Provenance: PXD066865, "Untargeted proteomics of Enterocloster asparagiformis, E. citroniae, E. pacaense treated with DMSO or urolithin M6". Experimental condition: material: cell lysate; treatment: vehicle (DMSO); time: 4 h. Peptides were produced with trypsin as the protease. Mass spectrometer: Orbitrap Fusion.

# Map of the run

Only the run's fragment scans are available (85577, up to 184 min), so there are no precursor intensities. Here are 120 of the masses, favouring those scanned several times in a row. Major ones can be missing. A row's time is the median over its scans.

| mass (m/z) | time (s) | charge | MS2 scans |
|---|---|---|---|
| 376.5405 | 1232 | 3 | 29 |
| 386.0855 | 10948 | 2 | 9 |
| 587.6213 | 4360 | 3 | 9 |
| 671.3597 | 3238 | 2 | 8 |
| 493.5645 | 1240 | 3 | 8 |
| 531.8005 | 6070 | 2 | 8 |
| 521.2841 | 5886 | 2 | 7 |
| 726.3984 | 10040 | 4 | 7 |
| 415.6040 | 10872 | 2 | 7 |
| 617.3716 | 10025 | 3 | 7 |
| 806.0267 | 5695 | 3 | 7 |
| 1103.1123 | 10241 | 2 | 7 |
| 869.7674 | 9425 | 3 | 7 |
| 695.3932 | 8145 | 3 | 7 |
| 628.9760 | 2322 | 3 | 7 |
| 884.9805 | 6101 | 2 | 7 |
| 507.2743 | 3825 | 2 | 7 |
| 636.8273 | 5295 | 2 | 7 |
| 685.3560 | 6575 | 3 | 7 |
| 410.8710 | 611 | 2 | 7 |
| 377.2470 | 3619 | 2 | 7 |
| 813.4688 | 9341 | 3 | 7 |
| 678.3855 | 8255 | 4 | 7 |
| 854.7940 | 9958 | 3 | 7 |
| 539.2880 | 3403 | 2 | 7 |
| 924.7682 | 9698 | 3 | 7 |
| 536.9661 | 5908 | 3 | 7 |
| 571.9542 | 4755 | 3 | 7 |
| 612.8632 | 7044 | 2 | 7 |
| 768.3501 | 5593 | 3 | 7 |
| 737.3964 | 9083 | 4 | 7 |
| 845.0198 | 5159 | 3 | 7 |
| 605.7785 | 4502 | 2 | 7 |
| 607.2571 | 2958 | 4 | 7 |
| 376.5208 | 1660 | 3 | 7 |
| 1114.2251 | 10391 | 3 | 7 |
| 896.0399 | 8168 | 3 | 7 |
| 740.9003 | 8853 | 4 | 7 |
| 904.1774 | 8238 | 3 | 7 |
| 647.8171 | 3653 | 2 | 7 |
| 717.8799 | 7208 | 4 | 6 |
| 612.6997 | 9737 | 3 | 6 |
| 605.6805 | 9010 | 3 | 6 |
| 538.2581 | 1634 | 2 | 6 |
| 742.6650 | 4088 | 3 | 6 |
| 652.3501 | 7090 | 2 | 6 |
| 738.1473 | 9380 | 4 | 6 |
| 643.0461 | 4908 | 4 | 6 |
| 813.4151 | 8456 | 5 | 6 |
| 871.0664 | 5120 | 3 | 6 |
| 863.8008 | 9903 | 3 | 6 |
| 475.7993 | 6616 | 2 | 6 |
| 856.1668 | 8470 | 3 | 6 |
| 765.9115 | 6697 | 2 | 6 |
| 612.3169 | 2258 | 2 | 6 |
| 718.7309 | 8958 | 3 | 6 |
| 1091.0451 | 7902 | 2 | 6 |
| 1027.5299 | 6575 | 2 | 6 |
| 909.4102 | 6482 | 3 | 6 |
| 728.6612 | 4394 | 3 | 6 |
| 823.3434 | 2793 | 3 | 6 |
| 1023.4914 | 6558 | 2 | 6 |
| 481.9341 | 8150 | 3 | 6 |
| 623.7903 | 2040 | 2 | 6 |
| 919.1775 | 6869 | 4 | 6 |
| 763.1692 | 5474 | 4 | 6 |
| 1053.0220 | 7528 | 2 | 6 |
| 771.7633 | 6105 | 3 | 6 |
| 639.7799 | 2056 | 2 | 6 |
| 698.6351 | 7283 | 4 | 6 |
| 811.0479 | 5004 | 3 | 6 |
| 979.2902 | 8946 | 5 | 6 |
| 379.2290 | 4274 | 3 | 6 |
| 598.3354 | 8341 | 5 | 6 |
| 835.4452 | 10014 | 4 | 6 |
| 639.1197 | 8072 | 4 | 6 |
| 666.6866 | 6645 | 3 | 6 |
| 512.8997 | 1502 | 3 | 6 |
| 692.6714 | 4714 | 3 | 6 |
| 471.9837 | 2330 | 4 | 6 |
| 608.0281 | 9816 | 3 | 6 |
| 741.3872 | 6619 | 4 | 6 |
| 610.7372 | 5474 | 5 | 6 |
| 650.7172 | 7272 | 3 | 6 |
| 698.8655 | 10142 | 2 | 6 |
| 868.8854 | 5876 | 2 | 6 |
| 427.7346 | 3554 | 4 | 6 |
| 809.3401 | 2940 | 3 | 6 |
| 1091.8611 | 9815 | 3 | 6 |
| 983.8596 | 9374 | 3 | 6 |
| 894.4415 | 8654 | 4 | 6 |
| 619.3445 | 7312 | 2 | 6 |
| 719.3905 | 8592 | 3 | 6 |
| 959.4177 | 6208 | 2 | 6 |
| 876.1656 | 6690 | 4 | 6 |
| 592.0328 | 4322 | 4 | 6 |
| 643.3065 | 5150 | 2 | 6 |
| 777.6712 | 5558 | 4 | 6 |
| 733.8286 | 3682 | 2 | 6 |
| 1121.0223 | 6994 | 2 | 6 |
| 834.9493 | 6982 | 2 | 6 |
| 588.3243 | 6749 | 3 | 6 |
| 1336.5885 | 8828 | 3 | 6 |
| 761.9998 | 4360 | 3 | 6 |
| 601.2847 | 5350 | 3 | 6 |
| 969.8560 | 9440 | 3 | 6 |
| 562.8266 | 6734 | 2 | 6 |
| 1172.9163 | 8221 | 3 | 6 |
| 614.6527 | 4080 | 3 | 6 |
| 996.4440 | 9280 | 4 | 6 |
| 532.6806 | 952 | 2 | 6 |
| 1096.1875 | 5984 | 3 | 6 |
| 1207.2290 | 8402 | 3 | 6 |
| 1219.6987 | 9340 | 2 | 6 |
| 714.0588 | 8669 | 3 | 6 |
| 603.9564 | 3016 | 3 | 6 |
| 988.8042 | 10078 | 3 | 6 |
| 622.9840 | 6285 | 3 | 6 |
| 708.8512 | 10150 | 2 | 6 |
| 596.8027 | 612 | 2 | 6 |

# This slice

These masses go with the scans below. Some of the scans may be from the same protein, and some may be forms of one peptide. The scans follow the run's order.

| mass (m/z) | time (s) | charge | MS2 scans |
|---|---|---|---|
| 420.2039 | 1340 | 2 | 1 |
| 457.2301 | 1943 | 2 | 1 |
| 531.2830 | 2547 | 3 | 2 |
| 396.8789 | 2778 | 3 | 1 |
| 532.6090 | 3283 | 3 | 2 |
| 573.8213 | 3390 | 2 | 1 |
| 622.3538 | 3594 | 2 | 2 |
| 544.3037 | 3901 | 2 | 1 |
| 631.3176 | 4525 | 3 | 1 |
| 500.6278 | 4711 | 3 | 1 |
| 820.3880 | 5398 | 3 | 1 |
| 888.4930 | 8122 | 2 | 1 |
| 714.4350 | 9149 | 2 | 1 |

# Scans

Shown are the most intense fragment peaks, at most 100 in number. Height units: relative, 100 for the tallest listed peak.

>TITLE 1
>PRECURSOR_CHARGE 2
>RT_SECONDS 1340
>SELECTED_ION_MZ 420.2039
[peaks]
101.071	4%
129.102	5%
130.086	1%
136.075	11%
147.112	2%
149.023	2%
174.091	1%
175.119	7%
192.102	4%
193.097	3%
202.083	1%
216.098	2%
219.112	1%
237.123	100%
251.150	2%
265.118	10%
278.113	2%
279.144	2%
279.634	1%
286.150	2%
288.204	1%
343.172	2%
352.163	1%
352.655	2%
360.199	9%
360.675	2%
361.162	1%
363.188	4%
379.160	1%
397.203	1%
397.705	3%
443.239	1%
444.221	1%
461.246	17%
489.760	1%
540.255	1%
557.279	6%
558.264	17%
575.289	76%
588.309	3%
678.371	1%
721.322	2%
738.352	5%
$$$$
Likeliest peptide: TYNTGQR - 99%
From: Amidohydrolase (ABID13_002827, A0ABV2FYU0, Enterocloster citroniae)
Peak identities: 101.07 [immonium Q], 136.08 [immonium Y], 175.12 [y1], 216.10 [internal NT], 237.12 [a2], 265.12 [b2], 278.11 [internal YN], 279.14 [y5-H2O^2], 279.63 [y5-NH3^2], 286.15 [y2-NH3], 343.17 [y3-NH3], 360.20 [y3], 360.68 [y6-H2O^2], 379.16 [b3], 443.24 [y4-H2O], 444.22 [y4-NH3], 461.25 [y4], 557.28 [y5-H2O], 558.26 [y5-NH3], 575.29 [y5], 721.32 [y6-NH3], 738.35 [y6]

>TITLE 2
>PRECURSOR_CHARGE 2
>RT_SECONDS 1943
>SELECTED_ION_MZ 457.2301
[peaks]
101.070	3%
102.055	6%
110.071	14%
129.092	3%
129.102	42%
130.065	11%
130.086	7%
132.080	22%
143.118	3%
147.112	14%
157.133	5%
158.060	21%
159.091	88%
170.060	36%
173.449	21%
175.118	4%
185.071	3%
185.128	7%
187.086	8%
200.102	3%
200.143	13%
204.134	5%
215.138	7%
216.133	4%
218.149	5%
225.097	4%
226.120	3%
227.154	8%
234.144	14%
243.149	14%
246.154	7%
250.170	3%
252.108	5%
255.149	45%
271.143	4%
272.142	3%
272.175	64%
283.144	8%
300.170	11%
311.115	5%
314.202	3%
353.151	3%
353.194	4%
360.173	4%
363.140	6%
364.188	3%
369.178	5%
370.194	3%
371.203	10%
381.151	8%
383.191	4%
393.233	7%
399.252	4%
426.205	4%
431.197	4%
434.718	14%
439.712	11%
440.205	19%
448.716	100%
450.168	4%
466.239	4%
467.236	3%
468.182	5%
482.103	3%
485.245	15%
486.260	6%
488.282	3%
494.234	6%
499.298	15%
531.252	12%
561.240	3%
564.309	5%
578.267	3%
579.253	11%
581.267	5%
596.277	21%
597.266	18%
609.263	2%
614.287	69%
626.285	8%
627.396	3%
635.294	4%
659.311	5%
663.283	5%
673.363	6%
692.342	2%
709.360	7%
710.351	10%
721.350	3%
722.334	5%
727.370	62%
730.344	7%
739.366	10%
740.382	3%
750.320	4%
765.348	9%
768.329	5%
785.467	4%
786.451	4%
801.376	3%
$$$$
Likeliest peptide: WLENHSK - 99%
From: Amidohydrolase (ABID13_002827, A0ABV2FYU0, Enterocloster citroniae)
Peak identities: 102.06 [immonium E], 110.07 [immonium H], 129.10 [y1-H2O], 130.09 [y1-NH3], 147.11 [y1], 159.09 [immonium W], 216.13 [y2-H2O], 225.10 [internal HS], 234.14 [y2], 252.11 [internal NH], 272.18 [a2], 300.17 [b2], 353.19 [y3-H2O], 363.14 [internal ENH-H2O], 364.19 [y6^2], 371.20 [y3], 381.15 [internal ENH], 448.72 [p-NH3^2], 467.24 [y4-H2O], 468.18 [internal ENHS], 485.25 [y4], 494.23 [internal LENH], 596.28 [y5-H2O], 597.27 [y5-NH3], 614.29 [y5], 663.28 [b5-NH3], 709.36 [y6-H2O], 710.35 [y6-NH3], 727.37 [y6], 750.32 [b6-NH3]

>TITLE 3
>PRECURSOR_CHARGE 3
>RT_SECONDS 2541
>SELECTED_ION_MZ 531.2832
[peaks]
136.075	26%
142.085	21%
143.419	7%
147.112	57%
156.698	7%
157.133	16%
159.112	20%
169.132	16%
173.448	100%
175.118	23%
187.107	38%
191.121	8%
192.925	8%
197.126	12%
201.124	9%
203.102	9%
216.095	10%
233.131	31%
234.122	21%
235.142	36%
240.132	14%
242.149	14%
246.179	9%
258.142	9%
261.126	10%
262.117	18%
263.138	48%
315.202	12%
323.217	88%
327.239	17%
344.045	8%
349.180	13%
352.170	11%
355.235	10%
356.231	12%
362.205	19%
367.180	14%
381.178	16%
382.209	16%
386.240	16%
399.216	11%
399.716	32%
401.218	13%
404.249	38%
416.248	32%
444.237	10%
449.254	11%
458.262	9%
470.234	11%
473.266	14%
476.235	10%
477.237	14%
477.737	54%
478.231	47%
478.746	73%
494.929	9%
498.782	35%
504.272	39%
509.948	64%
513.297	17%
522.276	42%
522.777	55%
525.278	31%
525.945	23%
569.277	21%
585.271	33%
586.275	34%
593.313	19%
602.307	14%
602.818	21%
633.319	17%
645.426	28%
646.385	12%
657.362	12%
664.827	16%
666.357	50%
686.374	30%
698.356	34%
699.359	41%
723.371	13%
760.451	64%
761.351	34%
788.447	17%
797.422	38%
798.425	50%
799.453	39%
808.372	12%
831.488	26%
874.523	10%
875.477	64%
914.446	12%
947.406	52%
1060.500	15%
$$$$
Likeliest peptide: M[+15.9949]LKENEADLKGTVK - 99%
From: Amidohydrolase (ABID13_002827, A0ABV2FYU0, Enterocloster citroniae)
Peak identities: 147.11 [y1], 197.13 [b2-CH4SO], 233.13 [a2], 240.13 [internal GTV-H2O], 246.18 [y2], 258.14 [internal GTV], 261.13 [b2], 323.22 [y6^2], 381.18 [b6^2], 386.24 [y4-H2O], 404.25 [y4], 416.25 [y8^2], 509.95 [p-CH4SO^3], 525.28 [p-H2O^3], 586.28 [b10-NH3^2], 593.31 [y11-H2O^2], 602.31 [y11^2], 645.43 [y6], 664.83 [b12-H2O^2], 666.36 [y12^2], 723.37 [b13^2], 760.45 [y7], 761.35 [b6], 831.49 [y8], 947.41 [b8], 1060.50 [b9]
Probably mixed in: YVVIGHSER, charge 2, m/z 530.28; its peaks: 175.12 [y1], 263.14 [b2], 362.21 [b3], 585.27 [y5], 698.36 [y6], 797.42 [y7]

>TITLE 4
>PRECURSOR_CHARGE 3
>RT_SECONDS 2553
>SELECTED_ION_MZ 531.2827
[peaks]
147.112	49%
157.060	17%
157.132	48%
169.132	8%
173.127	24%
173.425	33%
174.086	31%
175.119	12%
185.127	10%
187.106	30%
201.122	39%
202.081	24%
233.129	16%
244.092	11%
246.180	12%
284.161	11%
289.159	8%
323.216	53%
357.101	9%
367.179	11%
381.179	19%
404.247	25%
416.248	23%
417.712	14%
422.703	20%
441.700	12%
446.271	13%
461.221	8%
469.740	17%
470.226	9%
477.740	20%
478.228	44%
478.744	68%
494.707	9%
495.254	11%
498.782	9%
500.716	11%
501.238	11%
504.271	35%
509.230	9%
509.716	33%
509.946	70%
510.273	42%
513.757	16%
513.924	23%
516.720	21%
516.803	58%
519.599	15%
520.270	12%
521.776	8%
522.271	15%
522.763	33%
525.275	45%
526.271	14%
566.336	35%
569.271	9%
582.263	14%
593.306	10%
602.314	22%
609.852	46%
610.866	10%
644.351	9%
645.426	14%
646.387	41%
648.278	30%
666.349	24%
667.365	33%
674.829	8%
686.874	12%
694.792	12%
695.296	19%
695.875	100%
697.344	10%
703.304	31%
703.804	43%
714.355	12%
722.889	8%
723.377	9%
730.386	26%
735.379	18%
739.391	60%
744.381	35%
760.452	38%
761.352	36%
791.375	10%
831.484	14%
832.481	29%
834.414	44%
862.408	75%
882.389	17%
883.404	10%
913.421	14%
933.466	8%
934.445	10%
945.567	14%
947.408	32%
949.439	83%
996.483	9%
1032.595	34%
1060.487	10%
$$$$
Same precursor as scan 3 and at about the same time. The peaks in common include that scan's y4, y6, y6^2, y7, y8, y8^2, y11^2 and y12^2.
Likeliest peptide: M[+15.9949]LKENEADLKGTVK - 99%
From: Amidohydrolase (ABID13_002827, A0ABV2FYU0, Enterocloster citroniae)
Peak identities: 147.11 [y1], 233.13 [a2], 246.18 [y2], 323.22 [y6^2], 381.18 [b6^2], 404.25 [y4], 416.25 [y8^2], 501.24 [b4-NH3], 509.95 [p-CH4SO^3], 525.28 [p-H2O^3], 593.31 [y11-H2O^2], 602.31 [y11^2], 645.43 [y6], 666.35 [y12^2], 697.34 [b6-CH4SO], 714.36 [b13-H2O^2], 722.89 [y13^2], 723.38 [b13^2], 760.45 [y7], 761.35 [b6], 831.48 [y8], 883.40 [b8-CH4SO], 947.41 [b8], 1060.49 [b9]

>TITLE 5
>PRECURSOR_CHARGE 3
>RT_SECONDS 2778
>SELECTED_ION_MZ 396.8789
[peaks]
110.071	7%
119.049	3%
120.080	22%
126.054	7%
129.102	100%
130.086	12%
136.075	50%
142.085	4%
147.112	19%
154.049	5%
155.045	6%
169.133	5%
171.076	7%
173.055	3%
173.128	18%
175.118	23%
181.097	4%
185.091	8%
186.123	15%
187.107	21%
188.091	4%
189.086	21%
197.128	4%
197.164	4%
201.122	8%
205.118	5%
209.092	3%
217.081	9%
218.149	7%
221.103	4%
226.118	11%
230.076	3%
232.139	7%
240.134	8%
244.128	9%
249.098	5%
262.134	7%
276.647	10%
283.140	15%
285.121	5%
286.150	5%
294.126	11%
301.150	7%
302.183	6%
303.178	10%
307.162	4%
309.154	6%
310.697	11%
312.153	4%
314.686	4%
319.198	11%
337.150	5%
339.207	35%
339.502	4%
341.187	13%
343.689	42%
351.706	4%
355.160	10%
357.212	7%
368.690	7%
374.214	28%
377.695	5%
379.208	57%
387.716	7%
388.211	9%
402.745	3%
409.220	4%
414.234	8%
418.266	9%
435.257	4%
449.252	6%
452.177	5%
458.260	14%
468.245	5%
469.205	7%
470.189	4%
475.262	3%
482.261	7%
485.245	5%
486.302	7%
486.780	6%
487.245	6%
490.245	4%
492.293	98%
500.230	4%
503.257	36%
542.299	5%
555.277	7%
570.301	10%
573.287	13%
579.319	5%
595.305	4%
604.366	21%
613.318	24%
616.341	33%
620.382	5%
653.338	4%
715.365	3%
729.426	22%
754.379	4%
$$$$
Likeliest peptide: SEDKLLEAQR - 99%
From: UvrABC system protein B (uvrB, A0AA41FCD0, Enterocloster citroniae)
Peak identities: 175.12 [y1], 189.09 [a2], 217.08 [b2], 286.15 [y2-NH3], 303.18 [y2], 343.69 [b6^2], 357.21 [internal DKL], 374.21 [y3], 485.25 [y4-H2O], 486.78 [y8^2], 503.26 [y4], 542.30 [y9-H2O^2], 555.28 [b5-H2O], 573.29 [b5], 616.34 [y5], 729.43 [y6]

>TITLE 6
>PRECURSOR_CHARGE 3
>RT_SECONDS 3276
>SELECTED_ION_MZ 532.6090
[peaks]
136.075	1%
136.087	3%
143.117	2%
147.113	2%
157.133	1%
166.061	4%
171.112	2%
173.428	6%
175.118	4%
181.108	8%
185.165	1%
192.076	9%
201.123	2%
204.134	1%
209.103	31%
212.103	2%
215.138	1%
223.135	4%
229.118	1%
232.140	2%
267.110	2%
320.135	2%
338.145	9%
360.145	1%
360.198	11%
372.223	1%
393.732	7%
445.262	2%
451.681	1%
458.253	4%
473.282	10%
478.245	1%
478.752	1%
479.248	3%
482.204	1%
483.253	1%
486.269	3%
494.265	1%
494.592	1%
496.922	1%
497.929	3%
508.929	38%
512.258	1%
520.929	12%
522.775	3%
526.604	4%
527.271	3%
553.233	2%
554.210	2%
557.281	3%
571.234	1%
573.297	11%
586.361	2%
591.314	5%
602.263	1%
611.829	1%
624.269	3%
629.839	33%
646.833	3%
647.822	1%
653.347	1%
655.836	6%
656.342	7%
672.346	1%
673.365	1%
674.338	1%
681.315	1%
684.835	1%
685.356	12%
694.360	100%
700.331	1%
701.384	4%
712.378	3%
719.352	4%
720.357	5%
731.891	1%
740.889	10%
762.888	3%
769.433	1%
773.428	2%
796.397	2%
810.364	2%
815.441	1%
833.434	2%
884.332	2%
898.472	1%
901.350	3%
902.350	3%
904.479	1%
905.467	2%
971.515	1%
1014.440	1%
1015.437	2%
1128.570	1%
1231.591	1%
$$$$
Likeliest peptide: AHELTEEIVENRR - 99%
From: Amidohydrolase (ABID13_002827, A0ABV2FYU0, Enterocloster citroniae)
Peak identities: 175.12 [y1], 181.11 [a2], 201.12 [internal VE-CO], 209.10 [b2], 215.14 [internal LT], 223.14 [y3^2], 229.12 [internal VE], 267.11 [internal HE], 320.14 [b3-H2O], 338.15 [b3], 393.73 [y6^2], 445.26 [y3], 458.25 [y7^2], 508.93 [y12^3], 522.78 [y8^2], 526.60 [p-H2O^3], 557.28 [y4-NH3], 573.30 [y9^2], 629.84 [y10^2], 656.34 [y5-NH3], 673.37 [y5], 681.32 [b6], 685.36 [y11-H2O^2], 694.36 [y11^2], 762.89 [y12^2], 769.43 [y6-NH3], 810.36 [b7], 898.47 [y7-NH3], 1128.57 [y9-NH3]

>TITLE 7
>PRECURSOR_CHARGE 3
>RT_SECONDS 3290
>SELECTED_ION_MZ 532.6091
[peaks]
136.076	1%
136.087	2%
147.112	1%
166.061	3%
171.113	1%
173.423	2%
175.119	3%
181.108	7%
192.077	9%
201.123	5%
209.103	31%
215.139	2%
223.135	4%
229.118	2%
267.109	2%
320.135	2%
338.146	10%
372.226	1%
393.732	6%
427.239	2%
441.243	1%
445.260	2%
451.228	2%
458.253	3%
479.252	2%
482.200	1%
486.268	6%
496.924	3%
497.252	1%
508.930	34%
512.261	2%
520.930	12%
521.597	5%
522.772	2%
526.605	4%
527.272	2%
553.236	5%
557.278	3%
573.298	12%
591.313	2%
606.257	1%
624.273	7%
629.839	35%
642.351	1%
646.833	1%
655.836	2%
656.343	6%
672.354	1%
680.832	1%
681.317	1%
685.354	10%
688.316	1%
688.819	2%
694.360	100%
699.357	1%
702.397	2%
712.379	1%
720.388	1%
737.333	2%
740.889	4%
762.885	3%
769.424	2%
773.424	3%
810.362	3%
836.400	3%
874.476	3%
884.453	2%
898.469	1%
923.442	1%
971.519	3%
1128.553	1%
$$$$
The same precursor as scan 6 and at about the same time. The peaks in common include scan 6's y6^2, y7^2, y8^2, y9^2, y10^2, y11^2, y12^2 and y12^3.
Likeliest peptide: AHELTEEIVENRR - 99%
From: Amidohydrolase (ABID13_002827, A0ABV2FYU0, Enterocloster citroniae)
Peak identities: 175.12 [y1], 181.11 [a2], 201.12 [internal VE-CO], 209.10 [b2], 215.14 [internal LT], 223.14 [y3^2], 229.12 [internal VE], 267.11 [internal HE], 320.14 [b3-H2O], 338.15 [b3], 393.73 [y6^2], 445.26 [y3], 451.23 [b4], 458.25 [y7^2], 508.93 [y12^3], 522.77 [y8^2], 526.61 [p-H2O^3], 557.28 [y4-NH3], 573.30 [y9^2], 629.84 [y10^2], 656.34 [y5-NH3], 681.32 [b6], 685.35 [y11-H2O^2], 694.36 [y11^2], 762.89 [y12^2], 769.42 [y6-NH3], 810.36 [b7], 898.47 [y7-NH3], 923.44 [b8], 1128.55 [y9-NH3]

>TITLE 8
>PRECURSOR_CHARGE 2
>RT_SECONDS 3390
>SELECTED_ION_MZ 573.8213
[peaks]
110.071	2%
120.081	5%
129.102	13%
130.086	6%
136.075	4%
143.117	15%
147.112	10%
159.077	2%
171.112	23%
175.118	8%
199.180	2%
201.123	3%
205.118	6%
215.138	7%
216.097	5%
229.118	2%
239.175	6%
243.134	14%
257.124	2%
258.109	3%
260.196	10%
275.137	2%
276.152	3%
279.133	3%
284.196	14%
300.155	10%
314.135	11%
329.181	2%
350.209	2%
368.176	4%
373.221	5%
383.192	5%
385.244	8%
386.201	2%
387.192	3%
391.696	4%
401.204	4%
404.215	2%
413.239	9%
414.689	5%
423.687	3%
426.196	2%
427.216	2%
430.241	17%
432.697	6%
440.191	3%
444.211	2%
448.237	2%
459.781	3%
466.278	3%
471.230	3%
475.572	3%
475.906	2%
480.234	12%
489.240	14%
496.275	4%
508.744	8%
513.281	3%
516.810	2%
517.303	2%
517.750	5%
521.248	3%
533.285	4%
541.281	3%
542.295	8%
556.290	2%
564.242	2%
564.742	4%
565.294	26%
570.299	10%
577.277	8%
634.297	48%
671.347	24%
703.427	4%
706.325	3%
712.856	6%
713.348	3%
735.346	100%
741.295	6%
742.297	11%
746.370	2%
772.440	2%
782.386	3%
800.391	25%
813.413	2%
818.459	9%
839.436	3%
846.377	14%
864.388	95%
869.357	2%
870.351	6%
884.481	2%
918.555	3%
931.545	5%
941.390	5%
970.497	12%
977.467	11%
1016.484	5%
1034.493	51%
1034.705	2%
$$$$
Likeliest peptide: NTIDLKDTVK - 50%
From: ABC transporter permease (ABID13_000405, A0AA41K403, Enterocloster citroniae), if the peptide is right
Peak identities: 129.10 [y1-H2O], 130.09 [y1-NH3], 147.11 [y1], 216.10 [b2], 329.18 [b3], 426.20 [b4-H2O], 444.21 [b4], 466.28 [y8^2], 703.43 [y6], 818.46 [y7], 931.55 [y8]
Probably mixed in: IGIETGM[+15.9949]GPTR, charge 2, m/z 574.29; its peaks: 171.11 [b2], 175.12 [y1], 284.20 [b3], 373.22 [y3], 413.24 [b4], 430.24 [y4], 577.28 [y5], 634.30 [y6], 735.35 [y7], 864.39 [y8], 977.47 [y9], 1034.49 [y10]

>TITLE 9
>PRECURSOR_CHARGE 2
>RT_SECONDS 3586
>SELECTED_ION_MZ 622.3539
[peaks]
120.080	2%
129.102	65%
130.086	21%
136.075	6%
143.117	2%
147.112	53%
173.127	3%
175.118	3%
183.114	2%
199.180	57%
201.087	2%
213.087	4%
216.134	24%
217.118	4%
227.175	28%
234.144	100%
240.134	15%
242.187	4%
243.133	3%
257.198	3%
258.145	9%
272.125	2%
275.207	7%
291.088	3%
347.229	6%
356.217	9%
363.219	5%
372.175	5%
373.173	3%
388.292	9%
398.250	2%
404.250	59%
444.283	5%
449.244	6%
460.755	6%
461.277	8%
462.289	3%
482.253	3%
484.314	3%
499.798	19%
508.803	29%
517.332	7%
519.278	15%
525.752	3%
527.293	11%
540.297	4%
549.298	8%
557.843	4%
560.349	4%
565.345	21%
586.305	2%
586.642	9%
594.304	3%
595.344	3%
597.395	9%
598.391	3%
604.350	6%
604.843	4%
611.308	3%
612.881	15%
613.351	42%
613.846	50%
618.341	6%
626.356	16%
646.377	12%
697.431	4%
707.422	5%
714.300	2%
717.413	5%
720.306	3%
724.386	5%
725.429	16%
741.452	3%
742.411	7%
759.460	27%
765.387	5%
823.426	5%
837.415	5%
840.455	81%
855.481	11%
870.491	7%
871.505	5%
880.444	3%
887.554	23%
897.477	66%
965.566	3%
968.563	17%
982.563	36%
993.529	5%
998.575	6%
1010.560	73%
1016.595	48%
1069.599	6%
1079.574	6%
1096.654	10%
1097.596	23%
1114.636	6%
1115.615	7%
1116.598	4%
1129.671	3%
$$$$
Likeliest peptide: RLQEVVDGISK - 99%
From: Amidohydrolase (ABID13_002827, A0ABV2FYU0, Enterocloster citroniae)
Peak identities: 129.10 [y1-H2O], 130.09 [y1-NH3], 147.11 [y1], 216.13 [y2-H2O], 217.12 [y2-NH3], 234.14 [y2], 240.13 [internal GIS-H2O], 258.15 [internal GIS], 272.13 [internal VDG], 347.23 [y3], 363.22 [b6^2], 373.17 [internal DGIS], 398.25 [b3], 404.25 [y4], 449.24 [b8^2], 519.28 [y5], 527.29 [b4], 540.30 [b10-H2O^2], 549.30 [b10^2], 613.35 [p-H2O^2], 613.85 [p-H2O^2 M+1], 618.34 [y6], 626.36 [b5], 697.43 [a6], 707.42 [b6-H2O], 717.41 [y7], 725.43 [b6], 823.43 [b7-NH3], 840.46 [b7], 880.44 [b8-NH3], 897.48 [b8], 982.56 [a9], 993.53 [b9-NH3], 1010.56 [b9], 1069.60 [a10], 1079.57 [b10-H2O], 1097.60 [b10]
Probably mixed in: LIEKIEELKK, charge 2, m/z 621.89; its peaks: 227.18 [b2], 275.21 [y2], 356.22 [b3], 388.29 [y3], 484.31 [b4], 517.33 [y4], 597.40 [b5], 646.38 [y5], 759.46 [y6], 855.48 [b7], 887.55 [y7], 968.56 [b8], 1016.60 [y8], 1096.65 [b9]

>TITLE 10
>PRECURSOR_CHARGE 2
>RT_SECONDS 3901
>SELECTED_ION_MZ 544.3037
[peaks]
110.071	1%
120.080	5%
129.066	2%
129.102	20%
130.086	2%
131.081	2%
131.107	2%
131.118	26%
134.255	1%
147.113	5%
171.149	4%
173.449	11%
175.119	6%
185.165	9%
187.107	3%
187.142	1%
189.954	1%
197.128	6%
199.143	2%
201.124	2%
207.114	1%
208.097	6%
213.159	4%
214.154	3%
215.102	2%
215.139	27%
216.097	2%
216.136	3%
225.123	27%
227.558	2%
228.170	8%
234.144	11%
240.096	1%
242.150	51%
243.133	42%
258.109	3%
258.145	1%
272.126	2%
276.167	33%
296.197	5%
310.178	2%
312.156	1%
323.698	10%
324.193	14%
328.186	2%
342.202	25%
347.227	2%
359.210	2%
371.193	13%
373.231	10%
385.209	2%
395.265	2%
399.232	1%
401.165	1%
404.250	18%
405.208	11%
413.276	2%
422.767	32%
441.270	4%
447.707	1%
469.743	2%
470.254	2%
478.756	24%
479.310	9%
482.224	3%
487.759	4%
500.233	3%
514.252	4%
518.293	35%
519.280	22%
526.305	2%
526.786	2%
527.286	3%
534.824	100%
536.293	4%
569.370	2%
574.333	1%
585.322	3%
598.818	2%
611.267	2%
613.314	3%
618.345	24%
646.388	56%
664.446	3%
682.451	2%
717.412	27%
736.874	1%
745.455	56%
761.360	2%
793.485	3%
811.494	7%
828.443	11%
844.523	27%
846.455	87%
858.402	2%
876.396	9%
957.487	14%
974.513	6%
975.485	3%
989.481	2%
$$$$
Compared with scan 9, the neutral mass is about 156.10 Da lighter. The peaks in common include scan 9's y1, y2, y3, y4, y5, y6 and y7. Moved by the same mass: that scan's b3 to 242.15 (b2 here), b4 to 371.19 (b3 here).
Likeliest peptide: LQEVVDGISK - 99%
From: Amidohydrolase (ABID13_002827, A0ABV2FYU0, Enterocloster citroniae)
Peak identities: 129.10 [y1-H2O], 130.09 [y1-NH3], 147.11 [y1], 214.15 [a2], 216.14 [y2-H2O], 225.12 [b2-NH3], 234.14 [y2], 242.15 [b2], 258.15 [internal GIS], 272.13 [internal VDG], 328.19 [internal EVV], 347.23 [y3], 359.21 [y7^2], 371.19 [b3], 385.21 [internal VDGI], 404.25 [y4], 478.76 [y9-H2O^2], 487.76 [y9^2], 519.28 [y5], 618.35 [y6], 717.41 [y7], 828.44 [y8-H2O], 846.46 [y8], 957.49 [y9-NH3], 974.51 [y9]

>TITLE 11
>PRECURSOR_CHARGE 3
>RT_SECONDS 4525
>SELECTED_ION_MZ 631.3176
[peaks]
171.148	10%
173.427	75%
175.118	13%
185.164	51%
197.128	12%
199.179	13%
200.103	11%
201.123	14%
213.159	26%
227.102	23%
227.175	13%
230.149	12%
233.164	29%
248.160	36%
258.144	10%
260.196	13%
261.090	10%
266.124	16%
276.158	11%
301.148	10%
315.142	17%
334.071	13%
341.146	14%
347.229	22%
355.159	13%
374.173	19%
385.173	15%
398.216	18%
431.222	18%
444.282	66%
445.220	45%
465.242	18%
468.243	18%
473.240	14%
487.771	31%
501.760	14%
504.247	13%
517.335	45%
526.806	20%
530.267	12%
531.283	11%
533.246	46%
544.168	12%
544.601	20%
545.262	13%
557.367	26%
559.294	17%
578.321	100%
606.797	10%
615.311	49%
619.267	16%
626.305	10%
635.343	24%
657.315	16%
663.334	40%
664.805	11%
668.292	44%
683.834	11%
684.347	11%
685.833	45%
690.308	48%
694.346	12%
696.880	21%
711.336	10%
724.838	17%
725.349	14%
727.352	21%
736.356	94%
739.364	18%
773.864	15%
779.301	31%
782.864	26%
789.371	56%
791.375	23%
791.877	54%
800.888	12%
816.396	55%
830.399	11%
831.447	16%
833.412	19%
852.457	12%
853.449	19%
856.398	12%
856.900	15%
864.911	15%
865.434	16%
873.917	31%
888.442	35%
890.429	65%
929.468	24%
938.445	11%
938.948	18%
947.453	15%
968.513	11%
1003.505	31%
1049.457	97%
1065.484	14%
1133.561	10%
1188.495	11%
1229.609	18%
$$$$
Likeliest peptide: FLHQHPEIGC[+58.0055]DIPVTK - 90%
From: Amidohydrolase (ABID13_002827, A0ABV2FYU0, Enterocloster citroniae)
Peak identities: 230.15 [y2-H2O], 233.16 [a2], 248.16 [y2], 334.07 [internal GC[+58.0055]D], 347.23 [y3], 398.22 [b3], 444.28 [y4], 445.22 [b7^2], 501.76 [b8^2], 530.27 [b9^2], 544.60 [y14^3], 557.37 [y5], 606.80 [y11-NH3^2], 615.31 [y11^2], 635.34 [a5], 663.33 [b5], 668.29 [b11^2], 683.83 [y12^2], 724.84 [b12^2], 739.36 [y13-NH3^2], 816.40 [y14^2], 833.41 [y7], 864.91 [b15-NH3^2], 890.43 [y8], 1003.51 [y9], 1229.61 [y11]

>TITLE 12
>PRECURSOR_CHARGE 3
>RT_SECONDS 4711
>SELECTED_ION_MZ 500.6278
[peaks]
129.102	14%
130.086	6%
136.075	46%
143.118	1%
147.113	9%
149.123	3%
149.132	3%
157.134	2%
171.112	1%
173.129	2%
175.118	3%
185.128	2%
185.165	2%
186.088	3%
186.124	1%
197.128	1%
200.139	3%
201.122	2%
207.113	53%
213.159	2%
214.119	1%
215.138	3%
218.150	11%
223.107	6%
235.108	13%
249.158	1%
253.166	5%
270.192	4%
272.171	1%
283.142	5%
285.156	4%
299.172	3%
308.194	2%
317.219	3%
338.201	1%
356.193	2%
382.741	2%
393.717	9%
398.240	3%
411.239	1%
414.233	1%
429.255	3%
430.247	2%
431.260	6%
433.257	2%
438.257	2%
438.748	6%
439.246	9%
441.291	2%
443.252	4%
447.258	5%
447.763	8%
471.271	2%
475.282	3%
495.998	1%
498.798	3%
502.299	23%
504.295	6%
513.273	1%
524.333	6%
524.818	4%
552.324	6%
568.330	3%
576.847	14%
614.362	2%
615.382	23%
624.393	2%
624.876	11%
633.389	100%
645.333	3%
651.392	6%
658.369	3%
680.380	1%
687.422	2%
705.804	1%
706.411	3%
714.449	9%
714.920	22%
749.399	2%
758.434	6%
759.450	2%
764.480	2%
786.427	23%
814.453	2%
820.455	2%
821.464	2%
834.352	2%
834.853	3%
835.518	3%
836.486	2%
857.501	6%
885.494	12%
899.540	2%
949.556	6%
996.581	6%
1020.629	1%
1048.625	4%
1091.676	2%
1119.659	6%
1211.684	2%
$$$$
Likeliest peptide: AYLRPGQVIANVAK - 99%
From: Glycerol-3-phosphate dehydrogenase [NAD(P)+] (gpsA, A0ABV1DDF0, Enterocloster hominis)
Peak identities: 129.10 [y1-H2O], 130.09 [y1-NH3], 136.08 [immonium Y], 143.12 [internal VA-CO], 147.11 [y1], 157.13 [internal IA-CO], 171.11 [internal VA], 185.13 [internal IA], 185.17 [internal VI-CO], 186.09 [internal GQ], 186.12 [internal NV-CO], 200.14 [y2-H2O], 201.12 [y2-NH3], 207.11 [a2], 213.16 [internal VI], 214.12 [internal NV], 218.15 [y2], 235.11 [b2], 270.19 [internal LR], 283.14 [internal PGQ], 285.16 [internal GQV], 299.17 [internal IAN], 308.19 [y6^2], 317.22 [y3], 356.19 [internal ANVA], 393.72 [b7^2], 398.24 [internal GQVI], 414.23 [y4-NH3], 431.26 [y4], 433.26 [internal YLR], 443.25 [b8^2], 498.80 [y10^2], 502.30 [y5], 504.30 [b4], 568.33 [y11-NH3^2], 576.85 [y11^2], 615.38 [y6], 624.88 [y12-NH3^2], 633.39 [y12^2], 658.37 [b6], 706.41 [y13-NH3^2], 714.45 [y7], 714.92 [y13^2], 758.43 [a7], 786.43 [b7], 857.50 [a8], 885.49 [b8], 899.54 [y9], 996.58 [y10]

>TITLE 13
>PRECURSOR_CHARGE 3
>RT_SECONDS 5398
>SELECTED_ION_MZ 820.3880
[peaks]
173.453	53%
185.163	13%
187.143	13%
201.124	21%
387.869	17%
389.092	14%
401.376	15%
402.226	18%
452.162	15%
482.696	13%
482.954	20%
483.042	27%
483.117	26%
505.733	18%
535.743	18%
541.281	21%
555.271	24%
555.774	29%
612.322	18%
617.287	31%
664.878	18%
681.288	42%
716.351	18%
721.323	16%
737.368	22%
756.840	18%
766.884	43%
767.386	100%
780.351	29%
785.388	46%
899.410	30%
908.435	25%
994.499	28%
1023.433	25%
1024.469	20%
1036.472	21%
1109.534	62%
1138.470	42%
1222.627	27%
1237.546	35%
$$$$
Likeliest peptide: VTFGHQNDPLIVDDQVETEM[+15.9949]R - 90%
From: Amidohydrolase (ABID13_002827, A0ABV2FYU0, Enterocloster citroniae)
Peak identities: 201.12 [b2], 555.27 [b10^2], 555.77 [b10^2 M+1], 617.29 [y5-CH4SO], 681.29 [y5], 780.35 [y6], 899.41 [b8], 1023.43 [y8], 1109.53 [b10], 1138.47 [y9], 1222.63 [b11], 1237.55 [y10]

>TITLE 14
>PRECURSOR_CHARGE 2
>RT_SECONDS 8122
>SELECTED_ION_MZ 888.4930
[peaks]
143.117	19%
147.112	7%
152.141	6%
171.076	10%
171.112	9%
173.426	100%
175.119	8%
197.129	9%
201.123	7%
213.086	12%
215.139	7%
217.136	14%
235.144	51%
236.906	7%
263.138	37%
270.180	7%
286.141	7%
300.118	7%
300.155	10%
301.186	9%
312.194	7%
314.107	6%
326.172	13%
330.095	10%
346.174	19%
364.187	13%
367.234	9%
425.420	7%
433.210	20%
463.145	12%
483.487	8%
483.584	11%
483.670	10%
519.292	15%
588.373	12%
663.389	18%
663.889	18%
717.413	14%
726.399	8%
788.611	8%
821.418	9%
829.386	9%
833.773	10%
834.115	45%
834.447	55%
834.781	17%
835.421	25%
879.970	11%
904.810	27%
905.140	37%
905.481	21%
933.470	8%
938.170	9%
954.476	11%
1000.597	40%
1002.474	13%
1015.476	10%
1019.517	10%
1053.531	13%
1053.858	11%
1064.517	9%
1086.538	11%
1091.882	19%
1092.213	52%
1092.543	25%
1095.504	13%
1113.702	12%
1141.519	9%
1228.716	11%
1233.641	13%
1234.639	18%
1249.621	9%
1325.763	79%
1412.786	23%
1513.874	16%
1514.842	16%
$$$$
Likeliest peptide: VYTSPDILGIELGSALK - 99%
From: Glycerol-3-phosphate dehydrogenase [NAD(P)+] (gpsA, A0ABV1DDF0, Enterocloster hominis)
Peak identities: 147.11 [y1], 235.14 [a2], 263.14 [b2], 286.14 [internal TSP], 300.12 [internal SPD], 300.16 [internal GIE], 326.17 [internal PDI], 346.17 [b3-H2O], 364.19 [b3], 433.21 [b4-H2O], 588.37 [y6], 663.39 [y13^2], 663.89 [y13^2 M+1], 717.41 [y7], 879.97 [p-NH3^2], 1000.60 [y10], 1113.70 [y11], 1228.72 [y12], 1325.76 [y13], 1412.79 [y14]

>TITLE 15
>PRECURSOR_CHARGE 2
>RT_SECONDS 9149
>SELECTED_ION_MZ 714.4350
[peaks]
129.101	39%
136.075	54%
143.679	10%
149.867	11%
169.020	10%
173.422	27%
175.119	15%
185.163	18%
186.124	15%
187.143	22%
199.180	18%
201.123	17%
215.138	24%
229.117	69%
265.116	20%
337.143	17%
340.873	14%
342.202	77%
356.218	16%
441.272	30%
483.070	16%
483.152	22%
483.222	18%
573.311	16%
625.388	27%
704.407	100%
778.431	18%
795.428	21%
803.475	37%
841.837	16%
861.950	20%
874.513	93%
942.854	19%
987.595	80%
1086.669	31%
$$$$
Likeliest peptide: DLLVLAVPSVFVR - 99%
From: Glycerol-3-phosphate dehydrogenase [NAD(P)+] (gpsA, A0ABV1DDF0, Enterocloster hominis)
Peak identities: 175.12 [y1], 201.12 [a2], 229.12 [b2], 342.20 [b3], 441.27 [b4], 625.39 [b6], 704.41 [y6], 803.48 [y7], 874.51 [y8], 987.60 [y9], 1086.67 [y10]

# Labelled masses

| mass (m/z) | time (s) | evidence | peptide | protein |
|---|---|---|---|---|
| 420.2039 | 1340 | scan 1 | TYNTGQR | Amidohydrolase (A0ABV2FYU0) |
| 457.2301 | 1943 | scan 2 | WLENHSK | Amidohydrolase (A0ABV2FYU0) |
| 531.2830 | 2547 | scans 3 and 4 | M[+15.9949]LKENEADLKGTVK | Amidohydrolase (A0ABV2FYU0) |
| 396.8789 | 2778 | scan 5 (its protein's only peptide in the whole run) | SEDKLLEAQR | uvrB (rests on one peptide) |
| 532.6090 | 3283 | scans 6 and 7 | AHELTEEIVENRR | Amidohydrolase (A0ABV2FYU0) |
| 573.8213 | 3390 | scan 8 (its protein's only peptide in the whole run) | NTIDLKDTVK (uncertain) | ABC transporter permease (A0AA41K403), if the peptide is right (rests on one peptide) |
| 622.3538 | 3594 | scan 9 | RLQEVVDGISK | Amidohydrolase (A0ABV2FYU0) |
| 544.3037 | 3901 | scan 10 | LQEVVDGISK | Amidohydrolase (A0ABV2FYU0) |
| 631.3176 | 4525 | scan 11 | FLHQHPEIGC[+58.0055]DIPVTK | Amidohydrolase (A0ABV2FYU0) |
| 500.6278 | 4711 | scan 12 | AYLRPGQVIANVAK | gpsA |
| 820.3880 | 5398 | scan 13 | VTFGHQNDPLIVDDQVETEM[+15.9949]R | Amidohydrolase (A0ABV2FYU0) |
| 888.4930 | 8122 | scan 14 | VYTSPDILGIELGSALK | gpsA |
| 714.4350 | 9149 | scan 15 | DLLVLAVPSVFVR | gpsA |

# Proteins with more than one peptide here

- Scans 1, 2, 3, 4, 6, 7, 9, 10, 11 and 13: 8 peptides of Amidohydrolase (ABID13_002827, A0ABV2FYU0, Enterocloster citroniae). These scans cover residues 7-35, 112-125, 257-263, 269-279, 287-307 and 387-393 of its 393 residues.
- Scans 12, 14 and 15: 3 peptides of Glycerol-3-phosphate dehydrogenase [NAD(P)+] (gpsA, A0ABV1DDF0, Enterocloster hominis). These scans cover residues 72-84, 92-105 and 172-188 of its 337 residues.